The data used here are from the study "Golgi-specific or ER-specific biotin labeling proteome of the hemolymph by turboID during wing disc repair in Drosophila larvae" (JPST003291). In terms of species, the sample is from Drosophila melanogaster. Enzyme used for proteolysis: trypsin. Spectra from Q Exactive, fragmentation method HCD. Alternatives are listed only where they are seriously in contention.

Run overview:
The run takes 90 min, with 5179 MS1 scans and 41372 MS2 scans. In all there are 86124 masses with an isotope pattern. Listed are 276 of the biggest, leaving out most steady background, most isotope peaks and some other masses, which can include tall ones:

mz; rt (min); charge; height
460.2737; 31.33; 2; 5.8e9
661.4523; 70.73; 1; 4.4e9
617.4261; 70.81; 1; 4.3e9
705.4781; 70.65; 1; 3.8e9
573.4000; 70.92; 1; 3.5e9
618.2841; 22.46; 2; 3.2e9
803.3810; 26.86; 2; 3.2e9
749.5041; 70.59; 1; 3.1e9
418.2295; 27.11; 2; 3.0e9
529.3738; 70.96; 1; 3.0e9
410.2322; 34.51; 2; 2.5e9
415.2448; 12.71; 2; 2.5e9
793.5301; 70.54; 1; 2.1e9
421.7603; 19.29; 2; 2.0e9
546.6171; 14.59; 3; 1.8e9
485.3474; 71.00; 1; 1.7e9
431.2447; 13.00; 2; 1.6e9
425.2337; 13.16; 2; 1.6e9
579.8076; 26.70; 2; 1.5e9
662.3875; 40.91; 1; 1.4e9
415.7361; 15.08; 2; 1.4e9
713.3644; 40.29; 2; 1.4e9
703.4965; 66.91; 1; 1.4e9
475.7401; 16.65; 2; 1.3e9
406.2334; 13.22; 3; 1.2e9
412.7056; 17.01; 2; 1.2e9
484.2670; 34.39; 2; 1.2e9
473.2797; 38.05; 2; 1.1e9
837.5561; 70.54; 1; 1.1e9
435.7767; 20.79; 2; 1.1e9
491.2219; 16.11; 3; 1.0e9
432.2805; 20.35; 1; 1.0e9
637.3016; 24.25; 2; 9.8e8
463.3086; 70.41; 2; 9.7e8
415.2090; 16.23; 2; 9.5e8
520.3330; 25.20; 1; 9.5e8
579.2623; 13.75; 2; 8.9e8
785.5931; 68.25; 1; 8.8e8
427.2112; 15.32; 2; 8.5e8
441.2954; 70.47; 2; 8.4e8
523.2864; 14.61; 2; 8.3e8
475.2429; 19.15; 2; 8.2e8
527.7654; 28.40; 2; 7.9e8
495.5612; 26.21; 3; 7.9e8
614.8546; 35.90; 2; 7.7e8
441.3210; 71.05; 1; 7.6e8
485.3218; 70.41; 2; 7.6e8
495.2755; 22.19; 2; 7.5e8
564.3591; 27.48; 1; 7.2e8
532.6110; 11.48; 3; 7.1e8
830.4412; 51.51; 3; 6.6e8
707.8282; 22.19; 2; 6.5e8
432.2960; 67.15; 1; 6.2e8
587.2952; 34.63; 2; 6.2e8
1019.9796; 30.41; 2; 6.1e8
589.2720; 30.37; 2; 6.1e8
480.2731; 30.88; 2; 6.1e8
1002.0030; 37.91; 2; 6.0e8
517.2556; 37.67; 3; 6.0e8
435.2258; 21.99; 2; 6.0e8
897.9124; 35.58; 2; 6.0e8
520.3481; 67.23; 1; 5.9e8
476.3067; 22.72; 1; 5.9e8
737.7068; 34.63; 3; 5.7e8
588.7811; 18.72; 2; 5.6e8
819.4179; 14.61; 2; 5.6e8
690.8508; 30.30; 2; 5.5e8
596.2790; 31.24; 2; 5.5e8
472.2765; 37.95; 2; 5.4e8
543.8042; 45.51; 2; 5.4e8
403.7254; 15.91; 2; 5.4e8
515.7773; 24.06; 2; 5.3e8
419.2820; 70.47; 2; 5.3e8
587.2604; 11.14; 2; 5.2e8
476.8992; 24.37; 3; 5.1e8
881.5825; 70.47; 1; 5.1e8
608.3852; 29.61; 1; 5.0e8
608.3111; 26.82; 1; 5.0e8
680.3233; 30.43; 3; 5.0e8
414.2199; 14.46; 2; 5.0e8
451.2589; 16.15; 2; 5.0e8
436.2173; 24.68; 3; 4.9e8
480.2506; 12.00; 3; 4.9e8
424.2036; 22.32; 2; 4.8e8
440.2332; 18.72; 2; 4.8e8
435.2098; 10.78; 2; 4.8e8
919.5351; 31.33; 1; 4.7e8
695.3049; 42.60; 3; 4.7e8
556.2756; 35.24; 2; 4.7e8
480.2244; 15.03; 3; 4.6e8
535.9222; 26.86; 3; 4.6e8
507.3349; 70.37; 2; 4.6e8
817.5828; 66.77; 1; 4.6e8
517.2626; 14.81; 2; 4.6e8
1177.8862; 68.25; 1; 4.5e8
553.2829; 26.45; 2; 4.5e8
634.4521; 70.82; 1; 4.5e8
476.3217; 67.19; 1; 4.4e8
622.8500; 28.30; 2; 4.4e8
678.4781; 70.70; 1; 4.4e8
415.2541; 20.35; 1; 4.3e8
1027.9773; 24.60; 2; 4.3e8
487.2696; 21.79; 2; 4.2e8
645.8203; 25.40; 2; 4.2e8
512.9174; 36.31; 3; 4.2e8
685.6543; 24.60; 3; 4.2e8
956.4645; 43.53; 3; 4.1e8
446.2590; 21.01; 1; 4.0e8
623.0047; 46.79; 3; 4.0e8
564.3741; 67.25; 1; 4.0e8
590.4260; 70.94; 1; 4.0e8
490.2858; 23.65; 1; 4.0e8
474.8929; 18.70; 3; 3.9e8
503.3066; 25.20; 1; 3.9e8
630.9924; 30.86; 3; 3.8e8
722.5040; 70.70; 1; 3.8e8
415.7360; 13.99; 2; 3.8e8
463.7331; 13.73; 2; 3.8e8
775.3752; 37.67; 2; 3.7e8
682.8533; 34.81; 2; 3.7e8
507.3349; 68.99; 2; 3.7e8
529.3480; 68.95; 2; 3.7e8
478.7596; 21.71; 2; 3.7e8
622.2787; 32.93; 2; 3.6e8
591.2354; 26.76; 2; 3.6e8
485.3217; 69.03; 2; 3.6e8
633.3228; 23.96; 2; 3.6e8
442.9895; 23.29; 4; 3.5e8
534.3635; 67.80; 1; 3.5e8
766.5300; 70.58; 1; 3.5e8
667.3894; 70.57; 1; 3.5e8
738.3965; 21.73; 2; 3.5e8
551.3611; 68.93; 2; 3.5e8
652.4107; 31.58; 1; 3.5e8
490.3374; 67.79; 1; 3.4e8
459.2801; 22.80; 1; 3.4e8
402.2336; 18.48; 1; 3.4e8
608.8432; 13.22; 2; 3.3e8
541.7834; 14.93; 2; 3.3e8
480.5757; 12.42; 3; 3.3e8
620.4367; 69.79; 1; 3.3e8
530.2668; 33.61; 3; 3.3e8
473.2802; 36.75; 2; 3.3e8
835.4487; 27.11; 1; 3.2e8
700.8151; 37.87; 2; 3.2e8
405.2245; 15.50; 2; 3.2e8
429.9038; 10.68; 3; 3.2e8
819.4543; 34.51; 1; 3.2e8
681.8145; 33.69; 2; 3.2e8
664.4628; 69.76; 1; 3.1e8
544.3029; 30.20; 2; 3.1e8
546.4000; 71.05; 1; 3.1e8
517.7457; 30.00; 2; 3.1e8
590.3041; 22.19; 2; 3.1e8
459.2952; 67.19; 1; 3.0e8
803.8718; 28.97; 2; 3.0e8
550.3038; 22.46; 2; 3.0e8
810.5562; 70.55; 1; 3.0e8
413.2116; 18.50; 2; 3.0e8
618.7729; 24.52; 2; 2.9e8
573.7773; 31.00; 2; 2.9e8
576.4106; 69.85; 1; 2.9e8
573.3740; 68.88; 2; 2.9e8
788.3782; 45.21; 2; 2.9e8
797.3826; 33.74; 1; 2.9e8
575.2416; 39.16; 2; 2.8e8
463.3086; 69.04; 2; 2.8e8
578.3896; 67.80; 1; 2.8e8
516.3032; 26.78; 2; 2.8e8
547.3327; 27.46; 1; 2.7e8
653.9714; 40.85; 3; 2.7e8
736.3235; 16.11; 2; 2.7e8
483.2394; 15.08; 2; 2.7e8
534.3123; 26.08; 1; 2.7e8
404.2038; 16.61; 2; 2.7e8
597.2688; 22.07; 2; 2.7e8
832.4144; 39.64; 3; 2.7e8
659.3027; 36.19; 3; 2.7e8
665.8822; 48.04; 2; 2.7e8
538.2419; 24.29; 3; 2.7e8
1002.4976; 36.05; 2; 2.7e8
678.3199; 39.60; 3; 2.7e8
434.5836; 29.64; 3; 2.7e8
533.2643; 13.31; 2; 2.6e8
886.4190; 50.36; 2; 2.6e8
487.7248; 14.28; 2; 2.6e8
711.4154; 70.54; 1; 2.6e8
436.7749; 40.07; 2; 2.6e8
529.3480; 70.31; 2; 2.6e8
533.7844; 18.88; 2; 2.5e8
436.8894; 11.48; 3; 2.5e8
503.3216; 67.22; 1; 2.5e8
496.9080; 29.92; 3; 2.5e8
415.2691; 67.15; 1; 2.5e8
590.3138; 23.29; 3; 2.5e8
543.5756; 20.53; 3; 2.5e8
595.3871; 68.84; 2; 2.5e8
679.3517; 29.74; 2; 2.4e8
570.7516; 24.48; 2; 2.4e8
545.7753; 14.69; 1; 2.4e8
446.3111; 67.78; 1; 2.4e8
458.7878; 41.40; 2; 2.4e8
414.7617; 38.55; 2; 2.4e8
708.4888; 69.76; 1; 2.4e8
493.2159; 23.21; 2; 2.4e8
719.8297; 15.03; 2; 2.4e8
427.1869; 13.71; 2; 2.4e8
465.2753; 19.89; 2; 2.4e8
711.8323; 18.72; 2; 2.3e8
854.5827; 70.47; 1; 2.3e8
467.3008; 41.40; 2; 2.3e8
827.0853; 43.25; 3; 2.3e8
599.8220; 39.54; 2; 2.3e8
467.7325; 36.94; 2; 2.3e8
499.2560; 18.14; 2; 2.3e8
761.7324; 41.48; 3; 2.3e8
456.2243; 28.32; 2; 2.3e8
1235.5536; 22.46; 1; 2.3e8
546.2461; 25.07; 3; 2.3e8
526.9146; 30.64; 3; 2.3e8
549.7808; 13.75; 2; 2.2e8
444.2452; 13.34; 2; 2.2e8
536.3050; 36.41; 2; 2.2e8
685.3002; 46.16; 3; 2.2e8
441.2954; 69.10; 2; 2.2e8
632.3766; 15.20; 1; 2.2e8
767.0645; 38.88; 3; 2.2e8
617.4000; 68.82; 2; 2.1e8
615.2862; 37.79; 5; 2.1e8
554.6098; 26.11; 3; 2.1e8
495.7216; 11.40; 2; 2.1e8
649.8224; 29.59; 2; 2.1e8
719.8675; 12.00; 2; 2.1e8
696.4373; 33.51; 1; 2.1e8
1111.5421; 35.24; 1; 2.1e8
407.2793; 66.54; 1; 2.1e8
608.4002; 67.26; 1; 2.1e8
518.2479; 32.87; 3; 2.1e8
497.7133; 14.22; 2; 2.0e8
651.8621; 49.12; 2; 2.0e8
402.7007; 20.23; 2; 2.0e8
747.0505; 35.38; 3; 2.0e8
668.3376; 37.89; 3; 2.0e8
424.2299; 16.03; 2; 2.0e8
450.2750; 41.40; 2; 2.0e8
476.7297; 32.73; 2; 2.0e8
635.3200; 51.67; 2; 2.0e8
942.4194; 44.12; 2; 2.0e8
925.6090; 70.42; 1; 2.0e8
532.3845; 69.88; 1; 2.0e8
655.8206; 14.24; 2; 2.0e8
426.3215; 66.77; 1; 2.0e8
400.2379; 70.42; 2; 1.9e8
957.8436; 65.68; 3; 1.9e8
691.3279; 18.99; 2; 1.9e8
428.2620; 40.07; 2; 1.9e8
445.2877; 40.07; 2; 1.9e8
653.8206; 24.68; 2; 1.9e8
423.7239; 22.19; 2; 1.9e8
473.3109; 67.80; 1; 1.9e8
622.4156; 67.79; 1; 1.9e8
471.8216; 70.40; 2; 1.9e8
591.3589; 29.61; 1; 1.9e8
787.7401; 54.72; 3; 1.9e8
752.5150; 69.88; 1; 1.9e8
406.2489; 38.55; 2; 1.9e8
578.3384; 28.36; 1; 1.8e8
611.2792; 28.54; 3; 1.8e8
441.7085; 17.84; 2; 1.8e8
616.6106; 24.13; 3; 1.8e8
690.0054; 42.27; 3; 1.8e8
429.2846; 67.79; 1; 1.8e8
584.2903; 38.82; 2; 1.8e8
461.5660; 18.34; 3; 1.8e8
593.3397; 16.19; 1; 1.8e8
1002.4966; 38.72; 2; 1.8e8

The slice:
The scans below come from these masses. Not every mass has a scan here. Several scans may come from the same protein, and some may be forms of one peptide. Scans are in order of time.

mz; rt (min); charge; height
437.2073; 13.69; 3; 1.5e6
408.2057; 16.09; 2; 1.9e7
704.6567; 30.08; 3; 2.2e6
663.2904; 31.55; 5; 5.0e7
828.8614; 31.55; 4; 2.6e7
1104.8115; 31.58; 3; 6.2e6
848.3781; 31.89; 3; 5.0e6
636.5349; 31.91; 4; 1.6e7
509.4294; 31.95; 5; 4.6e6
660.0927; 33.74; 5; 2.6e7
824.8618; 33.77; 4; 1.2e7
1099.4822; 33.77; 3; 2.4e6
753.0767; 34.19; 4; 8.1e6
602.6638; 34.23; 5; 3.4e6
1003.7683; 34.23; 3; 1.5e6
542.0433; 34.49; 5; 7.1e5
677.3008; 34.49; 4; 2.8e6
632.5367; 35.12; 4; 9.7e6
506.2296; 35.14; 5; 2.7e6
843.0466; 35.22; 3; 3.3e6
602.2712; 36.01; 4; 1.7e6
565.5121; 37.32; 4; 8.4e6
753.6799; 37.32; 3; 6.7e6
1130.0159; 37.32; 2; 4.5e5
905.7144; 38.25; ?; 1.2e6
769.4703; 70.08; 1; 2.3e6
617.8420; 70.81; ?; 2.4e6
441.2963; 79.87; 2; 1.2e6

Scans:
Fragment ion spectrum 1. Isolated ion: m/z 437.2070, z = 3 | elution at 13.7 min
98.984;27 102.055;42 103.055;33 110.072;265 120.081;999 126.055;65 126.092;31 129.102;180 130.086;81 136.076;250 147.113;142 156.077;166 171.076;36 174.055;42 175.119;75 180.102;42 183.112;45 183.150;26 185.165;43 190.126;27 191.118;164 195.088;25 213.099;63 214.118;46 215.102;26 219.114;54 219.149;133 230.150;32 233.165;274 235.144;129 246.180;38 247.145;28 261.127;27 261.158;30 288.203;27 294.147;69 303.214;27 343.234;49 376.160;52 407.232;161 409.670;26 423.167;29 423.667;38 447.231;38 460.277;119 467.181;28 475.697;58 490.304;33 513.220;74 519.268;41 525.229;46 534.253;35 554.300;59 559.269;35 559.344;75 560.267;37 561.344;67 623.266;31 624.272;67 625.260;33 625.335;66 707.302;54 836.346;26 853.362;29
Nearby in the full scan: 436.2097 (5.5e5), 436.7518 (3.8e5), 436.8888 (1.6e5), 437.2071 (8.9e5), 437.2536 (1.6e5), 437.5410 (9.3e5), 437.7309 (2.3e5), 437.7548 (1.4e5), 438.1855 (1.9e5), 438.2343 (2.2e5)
Call: FIVNEGHHYGH
Chance of being right: 98%
Lower-ranked matches: none found
Annotated peaks: 102.055 E immonium | 110.072 H immonium | 120.081 F immonium | 136.076 Y immonium | 156.077 y1 | 195.088 y2-H2O | 213.099 y2 | 214.118 int(VN) | 233.165 a2 | 261.158 b2 | 376.160 y3 | 409.670 y7-H2O++ | 467.181 y8-NH3++ | 475.697 y8++ | 513.220 y4 | 525.229 y9++ | 707.302 y6 | 836.346 y7

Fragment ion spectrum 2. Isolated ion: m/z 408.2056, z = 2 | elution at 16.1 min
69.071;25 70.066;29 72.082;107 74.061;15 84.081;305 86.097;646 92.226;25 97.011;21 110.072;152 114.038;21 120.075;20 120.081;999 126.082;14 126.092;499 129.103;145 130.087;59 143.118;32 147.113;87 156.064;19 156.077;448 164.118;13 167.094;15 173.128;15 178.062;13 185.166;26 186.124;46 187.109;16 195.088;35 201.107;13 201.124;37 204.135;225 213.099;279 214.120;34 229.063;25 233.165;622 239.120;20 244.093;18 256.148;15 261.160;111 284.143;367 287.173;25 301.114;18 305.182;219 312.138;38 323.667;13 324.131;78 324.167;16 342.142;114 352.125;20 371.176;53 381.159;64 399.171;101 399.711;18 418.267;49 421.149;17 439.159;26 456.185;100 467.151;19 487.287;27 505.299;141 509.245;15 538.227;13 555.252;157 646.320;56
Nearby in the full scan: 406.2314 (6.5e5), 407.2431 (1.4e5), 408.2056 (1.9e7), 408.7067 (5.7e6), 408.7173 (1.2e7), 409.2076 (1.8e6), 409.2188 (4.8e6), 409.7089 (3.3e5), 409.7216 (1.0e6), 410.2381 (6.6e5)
Against scan 1, the neutral mass is about 494.20 Da lighter. Recurring here: that scan's b2, y1 and y2. Moved by the same mass: scan 1's y7 to 342.142 (y3 here).
Call: FIVNEGH
Chance of being right: 99%
Lower-ranked matches: none found
Annotated peaks: 72.082 V immonium | 86.097 L/I immonium | 110.072 H immonium | 120.081 F immonium | 156.077 y1 | 186.124 int(VN-CO) | 195.088 y2-H2O | 213.099 y2 | 214.120 int(VN) | 233.165 a2 | 244.093 int(NE) | 261.160 b2 | 301.114 int(NEG) | 324.131 y3-H2O | 342.142 y3 | 439.159 y4-NH3 | 456.185 y4 | 538.227 y5-NH3 | 555.252 y5

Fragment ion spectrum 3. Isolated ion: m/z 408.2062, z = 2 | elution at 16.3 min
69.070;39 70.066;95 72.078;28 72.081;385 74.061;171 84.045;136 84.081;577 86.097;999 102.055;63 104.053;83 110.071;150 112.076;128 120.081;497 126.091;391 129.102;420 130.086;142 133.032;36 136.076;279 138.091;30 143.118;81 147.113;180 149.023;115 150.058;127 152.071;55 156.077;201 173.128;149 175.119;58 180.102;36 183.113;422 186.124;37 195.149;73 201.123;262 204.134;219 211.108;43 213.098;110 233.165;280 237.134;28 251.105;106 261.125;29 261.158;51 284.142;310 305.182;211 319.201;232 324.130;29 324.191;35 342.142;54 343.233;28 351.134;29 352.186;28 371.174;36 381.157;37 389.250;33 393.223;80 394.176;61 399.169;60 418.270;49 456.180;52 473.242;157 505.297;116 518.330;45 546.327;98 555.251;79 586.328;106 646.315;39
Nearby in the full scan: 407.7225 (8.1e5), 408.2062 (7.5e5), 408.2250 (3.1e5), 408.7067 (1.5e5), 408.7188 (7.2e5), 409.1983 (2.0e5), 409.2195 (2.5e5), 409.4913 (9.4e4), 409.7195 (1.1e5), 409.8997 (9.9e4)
The same precursor as scan 2 and at about the same time. The peaks in common include that scan's b2, y1, y2, y3, y4 and y5.
Call: FIVNEGH
Chance of being right: 70%
Lower-ranked matches: none found
Annotated peaks: 72.081 V immonium | 84.045 E-H2O immonium | 86.097 L/I immonium | 102.055 E immonium | 110.071 H immonium | 120.081 F immonium | 156.077 y1 | 213.098 y2 | 233.165 a2 | 261.158 b2 | 324.130 y3-H2O | 342.142 y3 | 456.180 y4 | 555.251 y5

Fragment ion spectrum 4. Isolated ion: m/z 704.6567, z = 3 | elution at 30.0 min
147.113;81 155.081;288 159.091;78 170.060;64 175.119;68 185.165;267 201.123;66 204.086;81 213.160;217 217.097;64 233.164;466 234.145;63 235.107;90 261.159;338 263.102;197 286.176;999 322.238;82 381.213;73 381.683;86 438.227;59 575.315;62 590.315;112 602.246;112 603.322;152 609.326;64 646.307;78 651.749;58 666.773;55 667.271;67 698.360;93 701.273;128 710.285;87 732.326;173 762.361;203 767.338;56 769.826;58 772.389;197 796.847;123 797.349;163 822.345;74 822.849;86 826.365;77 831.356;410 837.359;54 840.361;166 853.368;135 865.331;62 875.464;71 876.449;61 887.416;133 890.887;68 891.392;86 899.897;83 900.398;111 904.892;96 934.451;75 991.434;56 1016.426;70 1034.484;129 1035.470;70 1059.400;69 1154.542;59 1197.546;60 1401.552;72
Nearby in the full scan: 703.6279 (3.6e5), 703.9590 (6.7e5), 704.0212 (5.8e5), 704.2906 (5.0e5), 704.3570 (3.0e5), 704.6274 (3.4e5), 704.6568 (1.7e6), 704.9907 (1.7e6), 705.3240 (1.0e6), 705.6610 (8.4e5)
Call: FIVNEGHHYGHGDESFPGL
Chance of being right: 99%
Lower-ranked matches: none found
Annotated peaks: 233.164 a2 | 261.159 b2 | 286.176 y3 | 646.307 b11++ | 732.326 b13++ | 796.847 b14++ | 797.349 b14++ 13C | 831.356 b15-H2O++ | 840.361 b15++ | 904.892 b16-H2O++ | 934.451 b8 | 1154.542 b10

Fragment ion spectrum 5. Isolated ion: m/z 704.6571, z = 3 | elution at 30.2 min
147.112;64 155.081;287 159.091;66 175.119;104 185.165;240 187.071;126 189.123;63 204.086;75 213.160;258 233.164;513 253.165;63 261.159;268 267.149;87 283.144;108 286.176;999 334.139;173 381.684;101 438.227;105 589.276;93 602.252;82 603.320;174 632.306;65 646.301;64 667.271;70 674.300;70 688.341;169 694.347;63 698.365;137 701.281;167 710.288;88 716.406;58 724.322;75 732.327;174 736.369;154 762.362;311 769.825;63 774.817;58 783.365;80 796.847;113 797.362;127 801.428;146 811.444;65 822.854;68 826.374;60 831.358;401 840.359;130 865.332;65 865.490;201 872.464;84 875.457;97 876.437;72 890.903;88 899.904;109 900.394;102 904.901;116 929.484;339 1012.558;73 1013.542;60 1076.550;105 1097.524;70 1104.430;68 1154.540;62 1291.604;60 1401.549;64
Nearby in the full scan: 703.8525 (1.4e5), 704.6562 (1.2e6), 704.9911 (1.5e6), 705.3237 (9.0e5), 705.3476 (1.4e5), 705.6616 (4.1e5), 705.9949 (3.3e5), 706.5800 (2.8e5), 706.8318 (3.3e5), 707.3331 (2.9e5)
Same precursor as scan 4 and at about the same time. Shared peaks include that scan's b2, b10, b11++, b13++, b14++, b15++ and y3.
Call: FIVNEGHHYGHGDESFPGL
Chance of being right: 99%
Lower-ranked matches: none found
Annotated peaks: 189.123 y2 | 233.164 a2 | 261.159 b2 | 286.176 y3 | 603.320 b5 | 646.301 b11++ | 732.327 b13++ | 796.847 b14++ | 831.358 b15-H2O++ | 840.359 b15++ | 904.901 b16-H2O++ | 1097.524 b9 | 1154.540 b10 | 1291.604 b11

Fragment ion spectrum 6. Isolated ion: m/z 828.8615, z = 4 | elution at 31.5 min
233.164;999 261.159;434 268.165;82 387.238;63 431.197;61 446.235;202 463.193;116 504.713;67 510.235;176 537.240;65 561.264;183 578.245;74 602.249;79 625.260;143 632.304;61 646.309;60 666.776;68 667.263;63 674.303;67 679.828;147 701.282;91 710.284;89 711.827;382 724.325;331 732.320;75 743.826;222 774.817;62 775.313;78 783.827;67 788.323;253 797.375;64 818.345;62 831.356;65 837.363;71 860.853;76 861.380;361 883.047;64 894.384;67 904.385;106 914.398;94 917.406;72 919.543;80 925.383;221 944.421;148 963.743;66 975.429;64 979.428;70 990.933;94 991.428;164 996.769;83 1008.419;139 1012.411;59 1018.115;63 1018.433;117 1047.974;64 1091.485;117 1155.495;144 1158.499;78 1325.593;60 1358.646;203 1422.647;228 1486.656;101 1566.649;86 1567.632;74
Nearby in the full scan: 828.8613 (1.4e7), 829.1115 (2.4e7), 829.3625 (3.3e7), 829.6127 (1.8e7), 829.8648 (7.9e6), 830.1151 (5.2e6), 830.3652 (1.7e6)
Compared with scan 5, this peptide measures about 1200.47 Da heavier. Shared peaks include scan 5's b2, b11++ and b13++. Moved by the same mass: that scan's y3 to 1486.656 (y12 here).
Call: FIVNEGHHYGHGDESFPGLFM(ox)HYDTSM(ox)R
Chance of being right: 85%
Lower-ranked matches: none found
Annotated peaks: 233.164 a2 | 261.159 b2 | 268.165 int(PGL) | 431.197 b11+++ | 446.235 y4-CH4SO | 463.193 y7++ | 510.235 y4 | 561.264 y5-CH4SO | 625.260 y5 | 646.309 b11++ | 711.827 y12-CH4SO++ | 724.325 y6-CH4SO | 732.320 b13++ | 743.826 y12++ | 788.323 y6 | 831.356 b15-H2O++ | 861.380 y7-CH4SO | 925.383 y7 | 990.933 b18++ | 991.428 b18++ 13C | 1008.419 y8-CH4SO | 1325.593 y11-CH4SO | 1422.647 y12-CH4SO | 1486.656 y12

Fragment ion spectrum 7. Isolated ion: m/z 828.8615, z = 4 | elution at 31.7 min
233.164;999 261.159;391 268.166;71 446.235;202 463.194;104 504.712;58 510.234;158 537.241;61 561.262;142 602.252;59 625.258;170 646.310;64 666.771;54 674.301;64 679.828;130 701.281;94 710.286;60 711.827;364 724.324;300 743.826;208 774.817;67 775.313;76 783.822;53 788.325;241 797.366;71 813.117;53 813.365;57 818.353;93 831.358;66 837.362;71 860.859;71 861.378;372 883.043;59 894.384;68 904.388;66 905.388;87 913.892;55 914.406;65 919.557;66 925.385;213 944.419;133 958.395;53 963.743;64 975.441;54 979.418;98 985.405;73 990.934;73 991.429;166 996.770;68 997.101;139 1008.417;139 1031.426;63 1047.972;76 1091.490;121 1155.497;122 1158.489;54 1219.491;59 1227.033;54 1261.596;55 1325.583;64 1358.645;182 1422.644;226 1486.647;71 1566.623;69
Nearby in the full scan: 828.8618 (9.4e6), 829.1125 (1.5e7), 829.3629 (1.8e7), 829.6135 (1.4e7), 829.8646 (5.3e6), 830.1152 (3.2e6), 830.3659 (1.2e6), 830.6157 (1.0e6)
Same precursor as scan 6 and at about the same time. The peaks in common include that scan's b18++, y4, y5, y6, y7, y7++, y12 and y12++.
Call: FIVNEGHHYGHGDESFPGLFM(ox)HYDTSM(ox)R
Chance of being right: 90%
Lower-ranked matches: none found
Annotated peaks: 233.164 a2 | 261.159 b2 | 268.166 int(PGL) | 446.235 y4-CH4SO | 463.194 y7++ | 510.234 y4 | 561.262 y5-CH4SO | 625.258 y5 | 646.310 b11++ | 711.827 y12-CH4SO++ | 724.324 y6-CH4SO | 743.826 y12++ | 788.325 y6 | 831.358 b15-H2O++ | 905.388 b16-NH3++ | 913.892 b16++ | 925.385 y7 | 990.934 b18++ | 991.429 b18++ 13C | 1008.417 y8-CH4SO | 1219.491 y9 | 1422.644 y12-CH4SO | 1486.647 y12

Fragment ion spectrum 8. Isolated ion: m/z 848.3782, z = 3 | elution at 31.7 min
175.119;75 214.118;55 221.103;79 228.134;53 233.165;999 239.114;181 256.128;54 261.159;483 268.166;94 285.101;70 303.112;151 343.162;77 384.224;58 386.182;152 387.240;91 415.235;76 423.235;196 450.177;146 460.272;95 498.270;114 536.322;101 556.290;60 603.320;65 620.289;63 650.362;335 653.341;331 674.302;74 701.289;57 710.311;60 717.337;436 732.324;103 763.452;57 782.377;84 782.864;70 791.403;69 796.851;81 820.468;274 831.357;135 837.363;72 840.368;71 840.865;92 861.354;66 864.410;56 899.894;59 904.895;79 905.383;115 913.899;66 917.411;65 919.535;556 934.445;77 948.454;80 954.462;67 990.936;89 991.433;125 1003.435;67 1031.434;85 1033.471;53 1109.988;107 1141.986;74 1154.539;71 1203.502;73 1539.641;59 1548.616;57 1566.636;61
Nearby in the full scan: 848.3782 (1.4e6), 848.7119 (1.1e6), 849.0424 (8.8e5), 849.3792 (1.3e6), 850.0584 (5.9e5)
Against scan 6, the neutral mass is about 769.30 Da lighter. The peaks in common include that scan's b2, b13++ and b18++. Moved by the same mass: scan 6's y12 to 717.337 (y6 here).
Call: FIVNEGHHYGHGDESFPGLFM(ox)H
Chance of being right: 98%
Lower-ranked matches: none found
Annotated peaks: 214.118 int(VN) | 233.165 a2 | 239.114 y2-CH4SO | 261.159 b2 | 268.166 int(PGL) | 285.101 y2-H2O | 303.112 y2 | 343.162 int(VNE) | 386.182 y3-CH4SO | 415.235 int(FPGL) | 450.177 y3 | 556.290 y5-CH4SO | 603.320 b5 | 620.289 y5 | 653.341 y6-CH4SO | 717.337 y6 | 732.324 b13++ | 796.851 b14++ | 831.357 b15-H2O++ | 840.368 b15++ | 840.865 b15++ 13C | 864.410 y7 | 904.895 b16-H2O++ | 905.383 b16-NH3++ | 913.899 b16++ | 917.411 b8-NH3 | 934.445 b8 | 990.936 b18++ | 991.433 b18++ 13C | 1109.988 y20-CH4SO++ | 1141.986 y20++ | 1154.539 b10

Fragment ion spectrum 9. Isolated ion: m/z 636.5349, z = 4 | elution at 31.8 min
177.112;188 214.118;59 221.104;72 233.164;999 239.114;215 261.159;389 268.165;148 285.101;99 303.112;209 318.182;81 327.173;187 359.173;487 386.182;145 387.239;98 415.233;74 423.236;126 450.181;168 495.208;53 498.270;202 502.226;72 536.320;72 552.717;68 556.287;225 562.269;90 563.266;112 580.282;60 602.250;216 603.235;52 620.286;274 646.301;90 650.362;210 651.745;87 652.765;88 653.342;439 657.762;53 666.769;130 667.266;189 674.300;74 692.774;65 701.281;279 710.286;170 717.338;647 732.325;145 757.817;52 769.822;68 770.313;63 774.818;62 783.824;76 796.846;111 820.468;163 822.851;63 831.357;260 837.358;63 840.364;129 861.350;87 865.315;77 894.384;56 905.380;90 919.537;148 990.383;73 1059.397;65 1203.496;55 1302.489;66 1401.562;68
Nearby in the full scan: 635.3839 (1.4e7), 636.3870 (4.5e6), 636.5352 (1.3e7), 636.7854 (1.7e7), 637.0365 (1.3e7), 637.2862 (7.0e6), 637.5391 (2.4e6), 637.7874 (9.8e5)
The same neutral mass as scan 8, at another charge and at about the same time. Shared peaks include that scan's b2, b13++, b14++, b15++, y2, y3, y5 and y6.
Call: FIVNEGHHYGHGDESFPGLFM(ox)H
Chance of being right: 85%
Lower-ranked matches: none found
Annotated peaks: 214.118 int(VN) | 233.164 a2 | 239.114 y2-CH4SO | 261.159 b2 | 268.165 int(PGL) | 285.101 y2-H2O | 303.112 y2 | 318.182 int(GLF) | 327.173 y6-CH4SO++ | 359.173 y6++ | 386.182 y3-CH4SO | 415.233 int(FPGL) | 450.181 y3 | 495.208 int(GHHY) | 556.287 y5-CH4SO | 562.269 int(PGLFM(ox)) | 563.266 y4 | 620.286 y5 | 646.301 b11++ | 653.342 y6-CH4SO | 717.338 y6 | 732.325 b13++ | 796.846 b14++ | 831.357 b15-H2O++ | 840.364 b15++ | 905.380 b16-NH3++

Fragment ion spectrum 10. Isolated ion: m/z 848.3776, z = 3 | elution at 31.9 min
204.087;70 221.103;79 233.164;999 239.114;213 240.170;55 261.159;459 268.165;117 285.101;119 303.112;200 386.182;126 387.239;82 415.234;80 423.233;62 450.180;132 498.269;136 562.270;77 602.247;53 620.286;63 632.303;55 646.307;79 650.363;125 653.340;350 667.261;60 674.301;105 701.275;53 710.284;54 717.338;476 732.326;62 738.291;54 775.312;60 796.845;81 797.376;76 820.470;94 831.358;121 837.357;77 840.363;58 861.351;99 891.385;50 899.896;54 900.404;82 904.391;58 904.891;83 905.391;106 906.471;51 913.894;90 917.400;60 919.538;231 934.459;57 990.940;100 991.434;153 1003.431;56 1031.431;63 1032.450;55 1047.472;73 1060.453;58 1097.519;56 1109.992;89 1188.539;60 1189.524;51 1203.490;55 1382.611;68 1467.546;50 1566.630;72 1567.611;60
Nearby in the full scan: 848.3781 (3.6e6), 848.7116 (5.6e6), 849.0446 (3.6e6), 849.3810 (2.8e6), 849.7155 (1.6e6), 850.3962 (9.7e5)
The same neutral mass as scan 9, at another charge and at about the same time. Shared peaks include that scan's b11++, b13++, b14++, b15++, y2, y3, y5 and y6.
Call: FIVNEGHHYGHGDESFPGLFM(ox)H
Chance of being right: 98%
Lower-ranked matches: none found
Annotated peaks: 233.164 a2 | 239.114 y2-CH4SO | 261.159 b2 | 268.165 int(PGL) | 285.101 y2-H2O | 303.112 y2 | 386.182 y3-CH4SO | 415.234 int(FPGL) | 450.180 y3 | 562.270 int(PGLFM(ox)) | 620.286 y5 | 646.307 b11++ | 653.340 y6-CH4SO | 717.338 y6 | 732.326 b13++ | 796.845 b14++ | 831.358 b15-H2O++ | 840.363 b15++ | 904.891 b16-H2O++ | 905.391 b16-NH3++ | 913.894 b16++ | 934.459 b8 | 990.940 b18++ | 991.434 b18++ 13C | 1047.472 b19++ | 1097.519 b9 | 1188.539 y11-CH4SO | 1189.524 y21-H2O++ | 1382.611 y13-CH4SO

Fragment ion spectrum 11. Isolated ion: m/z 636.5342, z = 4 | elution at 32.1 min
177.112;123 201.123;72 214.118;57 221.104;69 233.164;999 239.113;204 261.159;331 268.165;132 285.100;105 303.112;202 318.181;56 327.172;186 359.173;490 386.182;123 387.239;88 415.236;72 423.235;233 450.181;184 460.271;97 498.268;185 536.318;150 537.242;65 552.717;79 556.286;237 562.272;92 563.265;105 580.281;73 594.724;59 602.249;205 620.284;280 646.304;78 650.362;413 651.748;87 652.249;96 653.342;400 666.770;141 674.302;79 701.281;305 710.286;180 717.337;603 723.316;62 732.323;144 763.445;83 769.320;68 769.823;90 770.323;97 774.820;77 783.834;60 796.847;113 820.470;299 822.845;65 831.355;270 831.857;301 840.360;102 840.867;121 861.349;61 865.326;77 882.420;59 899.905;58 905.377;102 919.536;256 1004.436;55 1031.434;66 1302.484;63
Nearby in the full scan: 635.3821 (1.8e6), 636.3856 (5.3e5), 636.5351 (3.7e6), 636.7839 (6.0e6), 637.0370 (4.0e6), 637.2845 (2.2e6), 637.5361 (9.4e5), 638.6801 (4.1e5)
Same precursor as scan 9 and at about the same time. The peaks in common include scan 9's b14++, b15++, y2, y3, y4, y5, y6 and y6++.
Call: FIVNEGHHYGHGDESFPGLFM(ox)H
Chance of being right: 85%
Lower-ranked matches: none found
Annotated peaks: 214.118 int(VN) | 233.164 a2 | 239.113 y2-CH4SO | 261.159 b2 | 268.165 int(PGL) | 285.100 y2-H2O | 303.112 y2 | 318.181 int(GLF) | 327.172 y6-CH4SO++ | 359.173 y6++ | 386.182 y3-CH4SO | 415.236 int(FPGL) | 450.181 y3 | 556.286 y5-CH4SO | 562.272 int(PGLFM(ox)) | 563.265 y4 | 620.284 y5 | 646.304 b11++ | 653.342 y6-CH4SO | 717.337 y6 | 723.316 b13-H2O++ | 732.323 b13++ | 796.847 b14++ | 831.355 b15-H2O++ | 831.857 b15-NH3++ | 840.360 b15++ | 840.867 b15++ 13C | 905.377 b16-NH3++

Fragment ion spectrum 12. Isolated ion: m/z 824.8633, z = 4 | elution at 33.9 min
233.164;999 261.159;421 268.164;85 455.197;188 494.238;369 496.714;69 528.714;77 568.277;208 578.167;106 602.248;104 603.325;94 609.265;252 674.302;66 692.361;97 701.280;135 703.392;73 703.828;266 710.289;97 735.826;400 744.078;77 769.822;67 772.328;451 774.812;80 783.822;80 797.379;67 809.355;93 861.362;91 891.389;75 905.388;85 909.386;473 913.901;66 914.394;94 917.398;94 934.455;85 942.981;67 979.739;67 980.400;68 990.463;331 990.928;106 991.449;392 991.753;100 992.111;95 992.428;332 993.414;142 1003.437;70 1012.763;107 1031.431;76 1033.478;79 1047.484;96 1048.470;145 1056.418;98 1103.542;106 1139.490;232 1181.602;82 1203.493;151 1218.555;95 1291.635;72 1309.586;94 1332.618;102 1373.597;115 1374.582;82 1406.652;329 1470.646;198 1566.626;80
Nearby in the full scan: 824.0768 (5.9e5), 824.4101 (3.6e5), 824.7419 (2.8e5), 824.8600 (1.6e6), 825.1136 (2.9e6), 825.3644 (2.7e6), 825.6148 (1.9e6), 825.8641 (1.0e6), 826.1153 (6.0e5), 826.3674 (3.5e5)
Against scan 6, this peptide measures about 15.99 Da lighter. Shared peaks include scan 6's b2 and b18++. Moved by the same mass, divided by the ion's charge: scan 6's y4 to 494.238, y5 to 609.265, y6 to 772.328, y7 to 909.386, y7++ to 455.197.
Call: FIVNEGHHYGHGDESFPGLFM(ox)HYDTSMR
Chance of being right: 99%
Lower-ranked matches: none found
Annotated peaks: 233.164 a2 | 261.159 b2 | 268.164 int(PGL) | 455.197 y7++ | 494.238 y4 | 496.714 y8-CH4SO++ | 528.714 y8++ | 602.248 y9++ | 609.265 y5 | 703.828 y12-CH4SO++ | 735.826 y12++ | 772.328 y6 | 809.355 y13++ | 905.388 b16-NH3++ | 909.386 y7 | 913.901 b16++ | 917.398 y15++ | 934.455 b8 | 979.739 y25+++ | 990.928 b18++ | 992.428 y8-CH4SO | 1012.763 y26+++ | 1047.484 b19++ | 1056.418 y8 | 1139.490 y9-CH4SO | 1203.493 y9 | 1373.597 y11 | 1406.652 y12-CH4SO | 1470.646 y12

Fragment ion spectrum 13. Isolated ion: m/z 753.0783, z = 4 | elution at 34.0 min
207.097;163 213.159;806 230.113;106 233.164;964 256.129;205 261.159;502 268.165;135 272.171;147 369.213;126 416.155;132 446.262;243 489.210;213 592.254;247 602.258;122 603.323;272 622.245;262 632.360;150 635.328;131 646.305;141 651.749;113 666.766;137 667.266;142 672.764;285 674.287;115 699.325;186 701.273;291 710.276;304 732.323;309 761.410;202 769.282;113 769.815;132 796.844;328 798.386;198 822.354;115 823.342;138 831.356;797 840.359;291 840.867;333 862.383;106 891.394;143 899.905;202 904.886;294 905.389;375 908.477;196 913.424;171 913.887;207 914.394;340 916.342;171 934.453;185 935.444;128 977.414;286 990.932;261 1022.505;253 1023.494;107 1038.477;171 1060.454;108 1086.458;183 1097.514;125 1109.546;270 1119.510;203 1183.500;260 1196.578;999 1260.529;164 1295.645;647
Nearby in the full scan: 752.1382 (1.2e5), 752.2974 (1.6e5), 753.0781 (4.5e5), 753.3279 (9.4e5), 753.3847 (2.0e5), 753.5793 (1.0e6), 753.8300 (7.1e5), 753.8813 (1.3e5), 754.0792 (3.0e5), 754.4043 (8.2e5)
Relative to scan 12, this peptide measures about 287.14 Da lighter. The peaks in common include that scan's b2, b8, b16++ and b18++. Shifted by that mass: scan 12's y4 to 207.097 (y2 here), y7 to 622.245 (y5 here), y8 to 769.282 (y6 here), y9 to 916.342 (y7 here), y11 to 1086.458 (y9 here).
Call: FIVNEGHHYGHGDESFPGLFM(ox)HYDTS
Chance of being right: 99%
Lower-ranked matches: none found
Annotated peaks: 207.097 y2 | 213.159 int(IV) | 233.164 a2 | 261.159 b2 | 268.165 int(PGL) | 416.155 int(HYD) | 592.254 y10++ | 603.323 b5 | 622.245 y5 | 646.305 b11++ | 699.325 int(PGLFM(ox)H) | 732.323 b13++ | 769.282 y6 | 796.844 b14++ | 831.356 y14++ | 840.359 b15++ | 840.867 b15++ 13C | 904.886 b16-H2O++ | 905.389 b16-NH3++ | 913.887 b16++ | 914.394 b16++ 13C | 916.342 y7 | 934.453 b8 | 990.932 b18++ | 1038.477 b19-H2O++ | 1086.458 y9 | 1097.514 b9 | 1119.510 y10-CH4SO | 1183.500 y10

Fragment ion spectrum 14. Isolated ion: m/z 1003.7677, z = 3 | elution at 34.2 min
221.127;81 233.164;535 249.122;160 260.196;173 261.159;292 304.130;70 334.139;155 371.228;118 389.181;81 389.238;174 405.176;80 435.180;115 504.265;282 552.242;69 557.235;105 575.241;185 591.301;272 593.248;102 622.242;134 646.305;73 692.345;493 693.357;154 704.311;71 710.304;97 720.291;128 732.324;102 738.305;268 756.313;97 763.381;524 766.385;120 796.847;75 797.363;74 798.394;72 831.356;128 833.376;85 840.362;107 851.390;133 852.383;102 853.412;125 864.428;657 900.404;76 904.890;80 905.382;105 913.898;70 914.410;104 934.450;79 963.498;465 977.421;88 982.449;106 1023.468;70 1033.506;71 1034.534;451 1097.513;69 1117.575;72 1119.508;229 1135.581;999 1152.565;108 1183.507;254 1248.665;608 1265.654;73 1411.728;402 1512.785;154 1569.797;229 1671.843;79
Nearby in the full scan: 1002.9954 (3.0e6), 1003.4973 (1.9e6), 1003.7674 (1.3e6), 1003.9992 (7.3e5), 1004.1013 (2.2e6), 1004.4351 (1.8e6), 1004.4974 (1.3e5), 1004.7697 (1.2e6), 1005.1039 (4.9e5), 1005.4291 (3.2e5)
Same neutral mass as scan 13, in a different charge state and at about the same time. Shared peaks include that scan's b9, b11++, b13++, b14++, b15++, b16++, y5 and y10.
Call: FIVNEGHHYGHGDESFPGLFM(ox)HYDTS
Chance of being right: 85%
Lower-ranked matches: none found
Annotated peaks: 233.164 a2 | 261.159 b2 | 622.242 y5 | 646.305 b11++ | 732.324 b13++ | 796.847 b14++ | 840.362 b15++ | 904.890 b16-H2O++ | 905.382 b16-NH3++ | 913.898 b16++ | 934.450 b8 | 1097.513 b9 | 1119.508 y10-CH4SO | 1183.507 y10

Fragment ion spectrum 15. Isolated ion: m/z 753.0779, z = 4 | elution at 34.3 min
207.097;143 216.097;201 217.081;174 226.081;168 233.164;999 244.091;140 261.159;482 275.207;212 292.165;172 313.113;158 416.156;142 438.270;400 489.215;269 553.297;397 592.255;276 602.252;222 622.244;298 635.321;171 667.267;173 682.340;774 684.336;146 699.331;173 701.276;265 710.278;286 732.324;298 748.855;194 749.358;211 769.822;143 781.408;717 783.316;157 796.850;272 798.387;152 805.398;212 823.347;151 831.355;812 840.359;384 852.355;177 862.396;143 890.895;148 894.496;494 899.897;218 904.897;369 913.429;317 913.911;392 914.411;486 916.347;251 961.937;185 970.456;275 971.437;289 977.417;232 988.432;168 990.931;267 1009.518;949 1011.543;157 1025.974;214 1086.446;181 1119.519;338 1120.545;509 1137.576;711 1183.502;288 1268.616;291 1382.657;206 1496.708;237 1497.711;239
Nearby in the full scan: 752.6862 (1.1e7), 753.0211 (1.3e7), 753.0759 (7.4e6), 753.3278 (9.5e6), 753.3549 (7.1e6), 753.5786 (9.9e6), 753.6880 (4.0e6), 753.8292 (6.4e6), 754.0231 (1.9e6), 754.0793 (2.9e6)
The same neutral mass as scan 14, at another charge and at about the same time. Shared peaks include that scan's b2, b13++, b14++, b15++, y5 and y10.
Call: FIVNEGHHYGHGDESFPGLFM(ox)HYDTS
Chance of being right: 90%
Lower-ranked matches: none found
Annotated peaks: 207.097 y2 | 233.164 a2 | 261.159 b2 | 416.156 int(HYD) | 592.255 y10++ | 622.244 y5 | 699.331 int(PGLFM(ox)H) | 732.324 b13++ | 796.850 b14++ | 840.359 b15++ | 852.355 y7-CH4SO | 904.897 b16-H2O++ | 916.347 y7 | 990.931 b18++ | 1086.446 y9 | 1183.502 y10

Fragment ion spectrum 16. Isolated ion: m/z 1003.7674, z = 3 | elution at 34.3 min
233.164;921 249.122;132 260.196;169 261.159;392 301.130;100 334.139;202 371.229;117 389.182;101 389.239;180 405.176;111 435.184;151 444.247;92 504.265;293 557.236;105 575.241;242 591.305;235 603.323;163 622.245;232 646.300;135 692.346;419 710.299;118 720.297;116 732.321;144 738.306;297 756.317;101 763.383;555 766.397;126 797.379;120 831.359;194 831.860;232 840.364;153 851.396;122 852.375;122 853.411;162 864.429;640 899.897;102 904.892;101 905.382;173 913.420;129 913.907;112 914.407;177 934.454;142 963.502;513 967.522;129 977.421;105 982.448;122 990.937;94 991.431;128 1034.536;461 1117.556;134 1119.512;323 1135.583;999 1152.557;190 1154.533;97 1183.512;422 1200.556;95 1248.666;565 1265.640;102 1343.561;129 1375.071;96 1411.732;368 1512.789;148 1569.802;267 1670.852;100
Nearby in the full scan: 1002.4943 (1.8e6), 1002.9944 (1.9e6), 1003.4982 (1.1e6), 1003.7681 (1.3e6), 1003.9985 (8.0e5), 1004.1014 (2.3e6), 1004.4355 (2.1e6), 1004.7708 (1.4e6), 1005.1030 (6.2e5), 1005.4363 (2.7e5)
Same precursor as scan 14 and at about the same time. Recurring here: that scan's b2, b8, b11++, b13++, b15++, b16++, y5 and y10.
Call: FIVNEGHHYGHGDESFPGLFM(ox)HYDTS
Chance of being right: 90%
Lower-ranked matches: none found
Annotated peaks: 233.164 a2 | 261.159 b2 | 389.182 int(SFPG) | 603.323 b5 | 622.245 y5 | 646.300 b11++ | 732.321 b13++ | 797.379 b7 | 831.359 y14++ | 831.860 b15-NH3++ | 840.364 b15++ | 904.892 b16-H2O++ | 905.382 b16-NH3++ | 913.907 b16++ | 914.407 b16++ 13C | 934.454 b8 | 990.937 b18++ | 991.431 b18++ 13C | 1119.512 y10-CH4SO | 1154.533 b10 | 1183.512 y10 | 1375.071 y24++

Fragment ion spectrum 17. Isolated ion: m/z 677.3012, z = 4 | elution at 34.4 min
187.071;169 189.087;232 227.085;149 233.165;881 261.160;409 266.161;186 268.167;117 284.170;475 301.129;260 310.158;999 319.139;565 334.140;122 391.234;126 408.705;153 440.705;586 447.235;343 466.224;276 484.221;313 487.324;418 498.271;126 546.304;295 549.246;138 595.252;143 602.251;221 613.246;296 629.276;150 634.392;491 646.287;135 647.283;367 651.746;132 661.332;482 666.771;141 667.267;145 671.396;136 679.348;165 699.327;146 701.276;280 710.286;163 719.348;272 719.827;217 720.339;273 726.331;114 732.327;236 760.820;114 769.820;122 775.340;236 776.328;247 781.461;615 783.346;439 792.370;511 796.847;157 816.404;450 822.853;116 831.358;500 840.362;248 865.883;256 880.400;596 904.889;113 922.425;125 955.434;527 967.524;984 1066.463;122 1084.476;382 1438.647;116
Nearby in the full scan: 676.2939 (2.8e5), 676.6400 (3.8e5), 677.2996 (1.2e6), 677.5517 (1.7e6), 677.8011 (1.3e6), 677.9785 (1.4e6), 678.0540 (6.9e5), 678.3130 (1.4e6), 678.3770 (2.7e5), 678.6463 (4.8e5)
Relative to scan 8, this peptide measures about 163.06 Da heavier. Recurring here: scan 8's b2, b13++, b14++ and b15++. Shifted by that mass: that scan's y3 to 613.246 (y4 here), y5 to 783.346 (y6 here), y6 to 880.400 (y7 here).
Call: FIVNEGHHYGHGDESFPGLFM(ox)HY
Chance of being right: 90%
Lower-ranked matches: none found
Annotated peaks: 233.165 a2 | 261.160 b2 | 268.167 int(PGL) | 301.129 y2-H2O | 319.139 y2 | 408.705 y7-CH4SO++ | 440.705 y7++ | 549.246 y4-CH4SO | 613.246 y4 | 699.327 int(PGLFM(ox)H) | 719.348 y6-CH4SO | 726.331 y5 | 732.327 b13++ | 783.346 y6 | 796.847 b14++ | 816.404 y7-CH4SO | 831.358 b15-H2O++ | 840.362 b15++ | 880.400 y7 | 904.889 b16-H2O++

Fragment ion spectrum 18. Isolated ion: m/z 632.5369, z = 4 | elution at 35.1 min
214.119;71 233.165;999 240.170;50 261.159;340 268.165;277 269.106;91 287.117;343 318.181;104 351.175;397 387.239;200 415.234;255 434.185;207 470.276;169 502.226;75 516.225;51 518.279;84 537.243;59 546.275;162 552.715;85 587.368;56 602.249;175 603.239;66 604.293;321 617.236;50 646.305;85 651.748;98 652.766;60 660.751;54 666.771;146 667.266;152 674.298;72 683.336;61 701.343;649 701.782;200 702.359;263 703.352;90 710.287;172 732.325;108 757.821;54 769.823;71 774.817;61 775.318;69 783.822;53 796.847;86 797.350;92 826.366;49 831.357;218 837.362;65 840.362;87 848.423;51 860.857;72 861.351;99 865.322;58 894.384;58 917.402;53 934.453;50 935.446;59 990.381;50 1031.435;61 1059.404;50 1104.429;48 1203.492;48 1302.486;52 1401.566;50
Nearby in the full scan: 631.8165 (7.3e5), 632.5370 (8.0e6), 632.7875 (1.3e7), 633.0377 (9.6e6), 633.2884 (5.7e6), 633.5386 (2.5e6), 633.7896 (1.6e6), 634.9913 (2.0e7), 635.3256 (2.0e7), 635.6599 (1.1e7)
Relative to scan 11, this peptide measures about 15.99 Da lighter. Recurring here: scan 11's b2, b11++, b13++, b14++ and b15++. Moved by the same mass, divided by the ion's charge: that scan's y2 to 287.117, y3 to 434.185, y5 to 604.293, y6 to 701.343, y6++ to 351.175.
Call: FIVNEGHHYGHGDESFPGLFMH
Chance of being right: 90%
Lower-ranked matches: none found
Annotated peaks: 214.119 int(VN) | 233.165 a2 | 261.159 b2 | 268.165 int(PGL) | 269.106 y2-H2O | 287.117 y2 | 318.181 int(GLF) | 351.175 y6++ | 415.234 int(FPGL) | 434.185 y3 | 546.275 int(PGLFM) | 604.293 y5 | 646.305 b11++ | 701.343 y6 | 732.325 b13++ | 796.847 b14++ | 797.350 y14++ | 831.357 b15-H2O++ | 840.362 b15++ | 934.453 b8 | 935.446 y8

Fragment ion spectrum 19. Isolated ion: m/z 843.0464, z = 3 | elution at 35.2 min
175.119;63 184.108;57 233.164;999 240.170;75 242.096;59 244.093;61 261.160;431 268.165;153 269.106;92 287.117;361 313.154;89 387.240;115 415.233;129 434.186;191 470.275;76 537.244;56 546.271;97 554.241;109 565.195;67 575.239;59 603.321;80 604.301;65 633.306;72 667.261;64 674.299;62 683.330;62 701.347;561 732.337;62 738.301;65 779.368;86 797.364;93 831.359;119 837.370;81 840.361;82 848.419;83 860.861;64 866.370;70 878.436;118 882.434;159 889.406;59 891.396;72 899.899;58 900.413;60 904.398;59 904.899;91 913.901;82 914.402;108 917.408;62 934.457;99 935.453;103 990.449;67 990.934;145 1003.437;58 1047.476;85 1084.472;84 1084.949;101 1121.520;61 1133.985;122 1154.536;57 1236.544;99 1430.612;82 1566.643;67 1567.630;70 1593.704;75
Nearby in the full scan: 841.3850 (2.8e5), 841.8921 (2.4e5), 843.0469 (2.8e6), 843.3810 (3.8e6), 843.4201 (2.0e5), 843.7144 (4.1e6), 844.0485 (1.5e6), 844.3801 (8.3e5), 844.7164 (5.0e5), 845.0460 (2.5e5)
The same neutral mass as scan 18, at another charge and at about the same time. Shared peaks include scan 18's b8, b13++, b15++, y2, y3, y5, y6 and y8.
Call: FIVNEGHHYGHGDESFPGLFMH
Chance of being right: 99%
Lower-ranked matches: none found
Annotated peaks: 233.164 a2 | 244.093 int(NE) | 261.160 b2 | 268.165 int(PGL) | 269.106 y2-H2O | 287.117 y2 | 415.233 int(FPGL) | 434.186 y3 | 603.321 b5 | 604.301 y5 | 701.347 y6 | 732.337 b13++ | 779.368 b7-H2O | 831.359 b15-H2O++ | 837.370 precursor-NH3+++ | 840.361 b15++ | 848.419 y7 | 904.899 b16-H2O++ | 913.901 b16++ | 914.402 b16++ 13C | 934.457 b8 | 935.453 y8 | 990.934 b18++ | 1047.476 b19++ | 1084.472 y19++ | 1133.985 y20++ | 1154.536 b10 | 1236.544 y11 | 1430.612 y13 | 1593.704 y14

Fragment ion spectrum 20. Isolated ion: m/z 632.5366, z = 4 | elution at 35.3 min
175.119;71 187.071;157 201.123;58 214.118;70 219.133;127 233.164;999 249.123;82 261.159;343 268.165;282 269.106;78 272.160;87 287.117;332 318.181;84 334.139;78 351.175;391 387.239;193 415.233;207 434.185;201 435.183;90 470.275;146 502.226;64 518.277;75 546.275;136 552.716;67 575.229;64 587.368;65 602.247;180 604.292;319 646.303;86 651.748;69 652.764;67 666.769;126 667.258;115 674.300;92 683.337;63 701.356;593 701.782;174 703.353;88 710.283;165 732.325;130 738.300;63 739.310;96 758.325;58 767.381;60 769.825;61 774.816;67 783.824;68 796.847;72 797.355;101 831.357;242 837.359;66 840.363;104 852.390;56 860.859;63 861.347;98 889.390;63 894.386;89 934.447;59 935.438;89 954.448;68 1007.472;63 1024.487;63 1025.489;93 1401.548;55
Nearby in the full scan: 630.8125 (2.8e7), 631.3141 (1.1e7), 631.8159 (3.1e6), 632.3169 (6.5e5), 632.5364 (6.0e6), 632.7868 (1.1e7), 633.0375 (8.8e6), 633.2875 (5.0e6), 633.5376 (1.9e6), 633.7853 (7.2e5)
The same neutral mass as scan 19, in a different charge state and at about the same time. Recurring here: that scan's b2, b8, b13++, b15++, y2, y3, y5 and y8.
Call: FIVNEGHHYGHGDESFPGLFMH
Chance of being right: 90%
Lower-ranked matches: none found
Annotated peaks: 187.071 int(EG) | 214.118 int(VN) | 233.164 a2 | 261.159 b2 | 268.165 int(PGL) | 269.106 y2-H2O | 287.117 y2 | 318.181 int(GLF) | 351.175 y6++ | 415.233 int(FPGL) | 434.185 y3 | 546.275 int(PGLFM) | 604.292 y5 | 646.303 b11++ | 732.325 b13++ | 796.847 b14++ | 797.355 b14++ 13C | 831.357 b15-H2O++ | 840.363 b15++ | 934.447 b8 | 935.438 y8

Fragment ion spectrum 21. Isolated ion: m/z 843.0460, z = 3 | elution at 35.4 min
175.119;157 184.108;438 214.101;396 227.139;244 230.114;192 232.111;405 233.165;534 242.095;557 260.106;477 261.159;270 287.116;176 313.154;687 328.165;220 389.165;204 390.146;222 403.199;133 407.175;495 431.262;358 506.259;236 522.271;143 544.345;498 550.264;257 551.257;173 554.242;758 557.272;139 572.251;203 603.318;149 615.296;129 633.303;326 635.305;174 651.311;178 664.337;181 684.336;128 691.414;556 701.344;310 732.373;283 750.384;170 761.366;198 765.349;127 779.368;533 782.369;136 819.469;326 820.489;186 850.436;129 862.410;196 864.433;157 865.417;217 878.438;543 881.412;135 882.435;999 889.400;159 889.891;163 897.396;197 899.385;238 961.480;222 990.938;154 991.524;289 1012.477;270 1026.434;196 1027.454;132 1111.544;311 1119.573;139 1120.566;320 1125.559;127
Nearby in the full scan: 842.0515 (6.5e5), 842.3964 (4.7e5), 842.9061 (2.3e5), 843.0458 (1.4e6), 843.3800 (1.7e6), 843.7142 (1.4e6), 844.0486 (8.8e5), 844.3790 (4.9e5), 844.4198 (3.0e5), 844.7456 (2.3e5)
Same precursor as scan 19 and at about the same time. Recurring here: that scan's b2, b5, b18++, y2 and y6.
Call: FIVNEGHHYGHGDESFPGLFMH
Chance of being right: 50%
Lower-ranked matches: none found
Annotated peaks: 233.165 a2 | 261.159 b2 | 287.116 y2 | 603.318 b5 | 701.344 y6 | 779.368 b7-H2O | 990.938 b18++ | 1027.454 y18++

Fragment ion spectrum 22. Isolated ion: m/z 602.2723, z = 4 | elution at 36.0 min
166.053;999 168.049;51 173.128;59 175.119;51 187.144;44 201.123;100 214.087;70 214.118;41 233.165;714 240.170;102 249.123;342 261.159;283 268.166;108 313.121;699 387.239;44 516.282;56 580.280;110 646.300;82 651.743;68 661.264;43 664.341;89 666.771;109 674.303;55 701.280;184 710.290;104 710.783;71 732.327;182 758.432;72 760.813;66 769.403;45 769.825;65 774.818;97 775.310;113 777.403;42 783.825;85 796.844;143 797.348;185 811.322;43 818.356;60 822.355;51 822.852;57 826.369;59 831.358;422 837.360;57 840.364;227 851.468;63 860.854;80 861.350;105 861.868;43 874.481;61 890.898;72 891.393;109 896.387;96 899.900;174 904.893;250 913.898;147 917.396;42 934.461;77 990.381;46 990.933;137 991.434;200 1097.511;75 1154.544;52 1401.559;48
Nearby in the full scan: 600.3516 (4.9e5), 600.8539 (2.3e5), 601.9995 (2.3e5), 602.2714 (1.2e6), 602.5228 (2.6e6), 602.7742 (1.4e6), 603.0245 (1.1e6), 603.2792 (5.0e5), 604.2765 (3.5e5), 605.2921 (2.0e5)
Compared with scan 11, this peptide measures about 137.05 Da lighter. Shared peaks include that scan's b2, b11++, b13++, b14++ and b15++. Shifted by that mass: that scan's y6 to 580.280 (y5 here).
Call: FIVNEGHHYGHGDESFPGLFM(ox)
Chance of being right: 99%
Lower-ranked matches: none found
Annotated peaks: 166.053 y1 | 214.118 int(VN) | 233.165 a2 | 249.123 y2-CH4SO | 261.159 b2 | 268.166 int(PGL) | 313.121 y2 | 516.282 y5-CH4SO | 580.280 y5 | 646.300 b11++ | 732.327 b13++ | 796.844 b14++ | 797.348 b14++ 13C | 831.358 b15-H2O++ | 840.364 b15++ | 904.893 b16-H2O++ | 913.898 b16++ | 934.461 b8 | 990.933 b18++ | 991.434 b18++ 13C | 1097.511 b9 | 1154.544 b10

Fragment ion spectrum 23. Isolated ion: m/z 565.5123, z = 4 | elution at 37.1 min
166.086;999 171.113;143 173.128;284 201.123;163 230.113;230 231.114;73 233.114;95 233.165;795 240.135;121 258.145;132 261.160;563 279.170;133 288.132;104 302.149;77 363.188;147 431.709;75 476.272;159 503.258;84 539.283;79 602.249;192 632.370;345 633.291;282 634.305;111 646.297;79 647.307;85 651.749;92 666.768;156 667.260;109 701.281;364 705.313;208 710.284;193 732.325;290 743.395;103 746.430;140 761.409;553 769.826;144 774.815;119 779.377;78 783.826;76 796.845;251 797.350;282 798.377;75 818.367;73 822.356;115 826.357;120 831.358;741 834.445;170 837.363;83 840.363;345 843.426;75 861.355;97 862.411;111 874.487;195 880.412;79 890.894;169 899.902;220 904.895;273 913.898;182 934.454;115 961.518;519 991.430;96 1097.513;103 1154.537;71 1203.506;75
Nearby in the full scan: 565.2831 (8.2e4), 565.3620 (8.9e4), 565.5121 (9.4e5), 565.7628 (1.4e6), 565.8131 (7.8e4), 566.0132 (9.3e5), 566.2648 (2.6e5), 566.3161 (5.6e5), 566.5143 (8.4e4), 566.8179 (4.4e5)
Relative to scan 5, this peptide measures about 147.07 Da heavier. The peaks in common include scan 5's b2, b9, b10, b11++, b13++, b14++ and b15++.
Call: FIVNEGHHYGHGDESFPGLF
Chance of being right: 99%
Lower-ranked matches: none found
Annotated peaks: 166.086 y1 | 233.165 a2 | 261.160 b2 | 279.170 y2 | 302.149 int(FPG) | 646.297 b11++ | 732.325 b13++ | 779.377 b7-H2O | 796.845 b14++ | 797.350 b14++ 13C | 831.358 b15-H2O++ | 840.363 b15++ | 904.895 b16-H2O++ | 913.898 b16++ | 934.454 b8 | 991.430 y18-NH3++ | 1097.513 b9 | 1154.537 b10

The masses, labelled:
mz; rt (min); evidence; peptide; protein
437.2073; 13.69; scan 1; FIVNEGHHYGH; Lsp2
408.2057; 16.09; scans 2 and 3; FIVNEGH; Lsp2
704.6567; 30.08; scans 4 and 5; FIVNEGHHYGHGDESFPGL; Lsp2
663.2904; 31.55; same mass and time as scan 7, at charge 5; FIVNEGHHYGHGDESFPGLFM(ox)HYDTSM(ox)R; Lsp2
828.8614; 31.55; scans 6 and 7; FIVNEGHHYGHGDESFPGLFM(ox)HYDTSM(ox)R; Lsp2
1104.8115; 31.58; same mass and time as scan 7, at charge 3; FIVNEGHHYGHGDESFPGLFM(ox)HYDTSM(ox)R; Lsp2
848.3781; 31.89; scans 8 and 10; FIVNEGHHYGHGDESFPGLFM(ox)H; Lsp2
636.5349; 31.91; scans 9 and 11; FIVNEGHHYGHGDESFPGLFM(ox)H; Lsp2
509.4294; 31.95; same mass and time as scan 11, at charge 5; FIVNEGHHYGHGDESFPGLFM(ox)H; Lsp2
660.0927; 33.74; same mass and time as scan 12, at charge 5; FIVNEGHHYGHGDESFPGLFM(ox)HYDTSMR; Lsp2
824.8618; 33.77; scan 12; FIVNEGHHYGHGDESFPGLFM(ox)HYDTSMR; Lsp2
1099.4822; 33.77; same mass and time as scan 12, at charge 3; FIVNEGHHYGHGDESFPGLFM(ox)HYDTSMR; Lsp2
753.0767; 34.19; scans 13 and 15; FIVNEGHHYGHGDESFPGLFM(ox)HYDTS; Lsp2
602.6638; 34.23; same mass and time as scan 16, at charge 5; FIVNEGHHYGHGDESFPGLFM(ox)HYDTS; Lsp2
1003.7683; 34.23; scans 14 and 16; FIVNEGHHYGHGDESFPGLFM(ox)HYDTS; Lsp2
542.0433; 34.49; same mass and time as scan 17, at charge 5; FIVNEGHHYGHGDESFPGLFM(ox)HY; Lsp2
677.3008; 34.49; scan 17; FIVNEGHHYGHGDESFPGLFM(ox)HY; Lsp2
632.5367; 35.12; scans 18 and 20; FIVNEGHHYGHGDESFPGLFMH; Lsp2
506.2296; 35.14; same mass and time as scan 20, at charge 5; FIVNEGHHYGHGDESFPGLFMH; Lsp2
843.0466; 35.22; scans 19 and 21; FIVNEGHHYGHGDESFPGLFMH; Lsp2
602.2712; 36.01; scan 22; FIVNEGHHYGHGDESFPGLFM(ox); Lsp2
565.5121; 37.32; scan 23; FIVNEGHHYGHGDESFPGLF; Lsp2
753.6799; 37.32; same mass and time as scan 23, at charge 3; FIVNEGHHYGHGDESFPGLF; Lsp2
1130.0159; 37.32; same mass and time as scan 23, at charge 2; FIVNEGHHYGHGDESFPGLF; Lsp2
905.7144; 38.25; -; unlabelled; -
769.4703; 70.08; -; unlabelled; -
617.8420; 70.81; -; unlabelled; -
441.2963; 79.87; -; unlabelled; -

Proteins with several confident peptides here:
- Scans 1, 2, 4, 5, 6, 7, 8, 9, 10, 11, 12, 13, 14, 15, 16, 17, 18, 19, 20, 22 and 23: 9 peptides of Larval serum protein 2 (Lsp2, Q24388). These scans cover residues 378-405 of its 701 residues. Scans 3 and 21 may belong here too.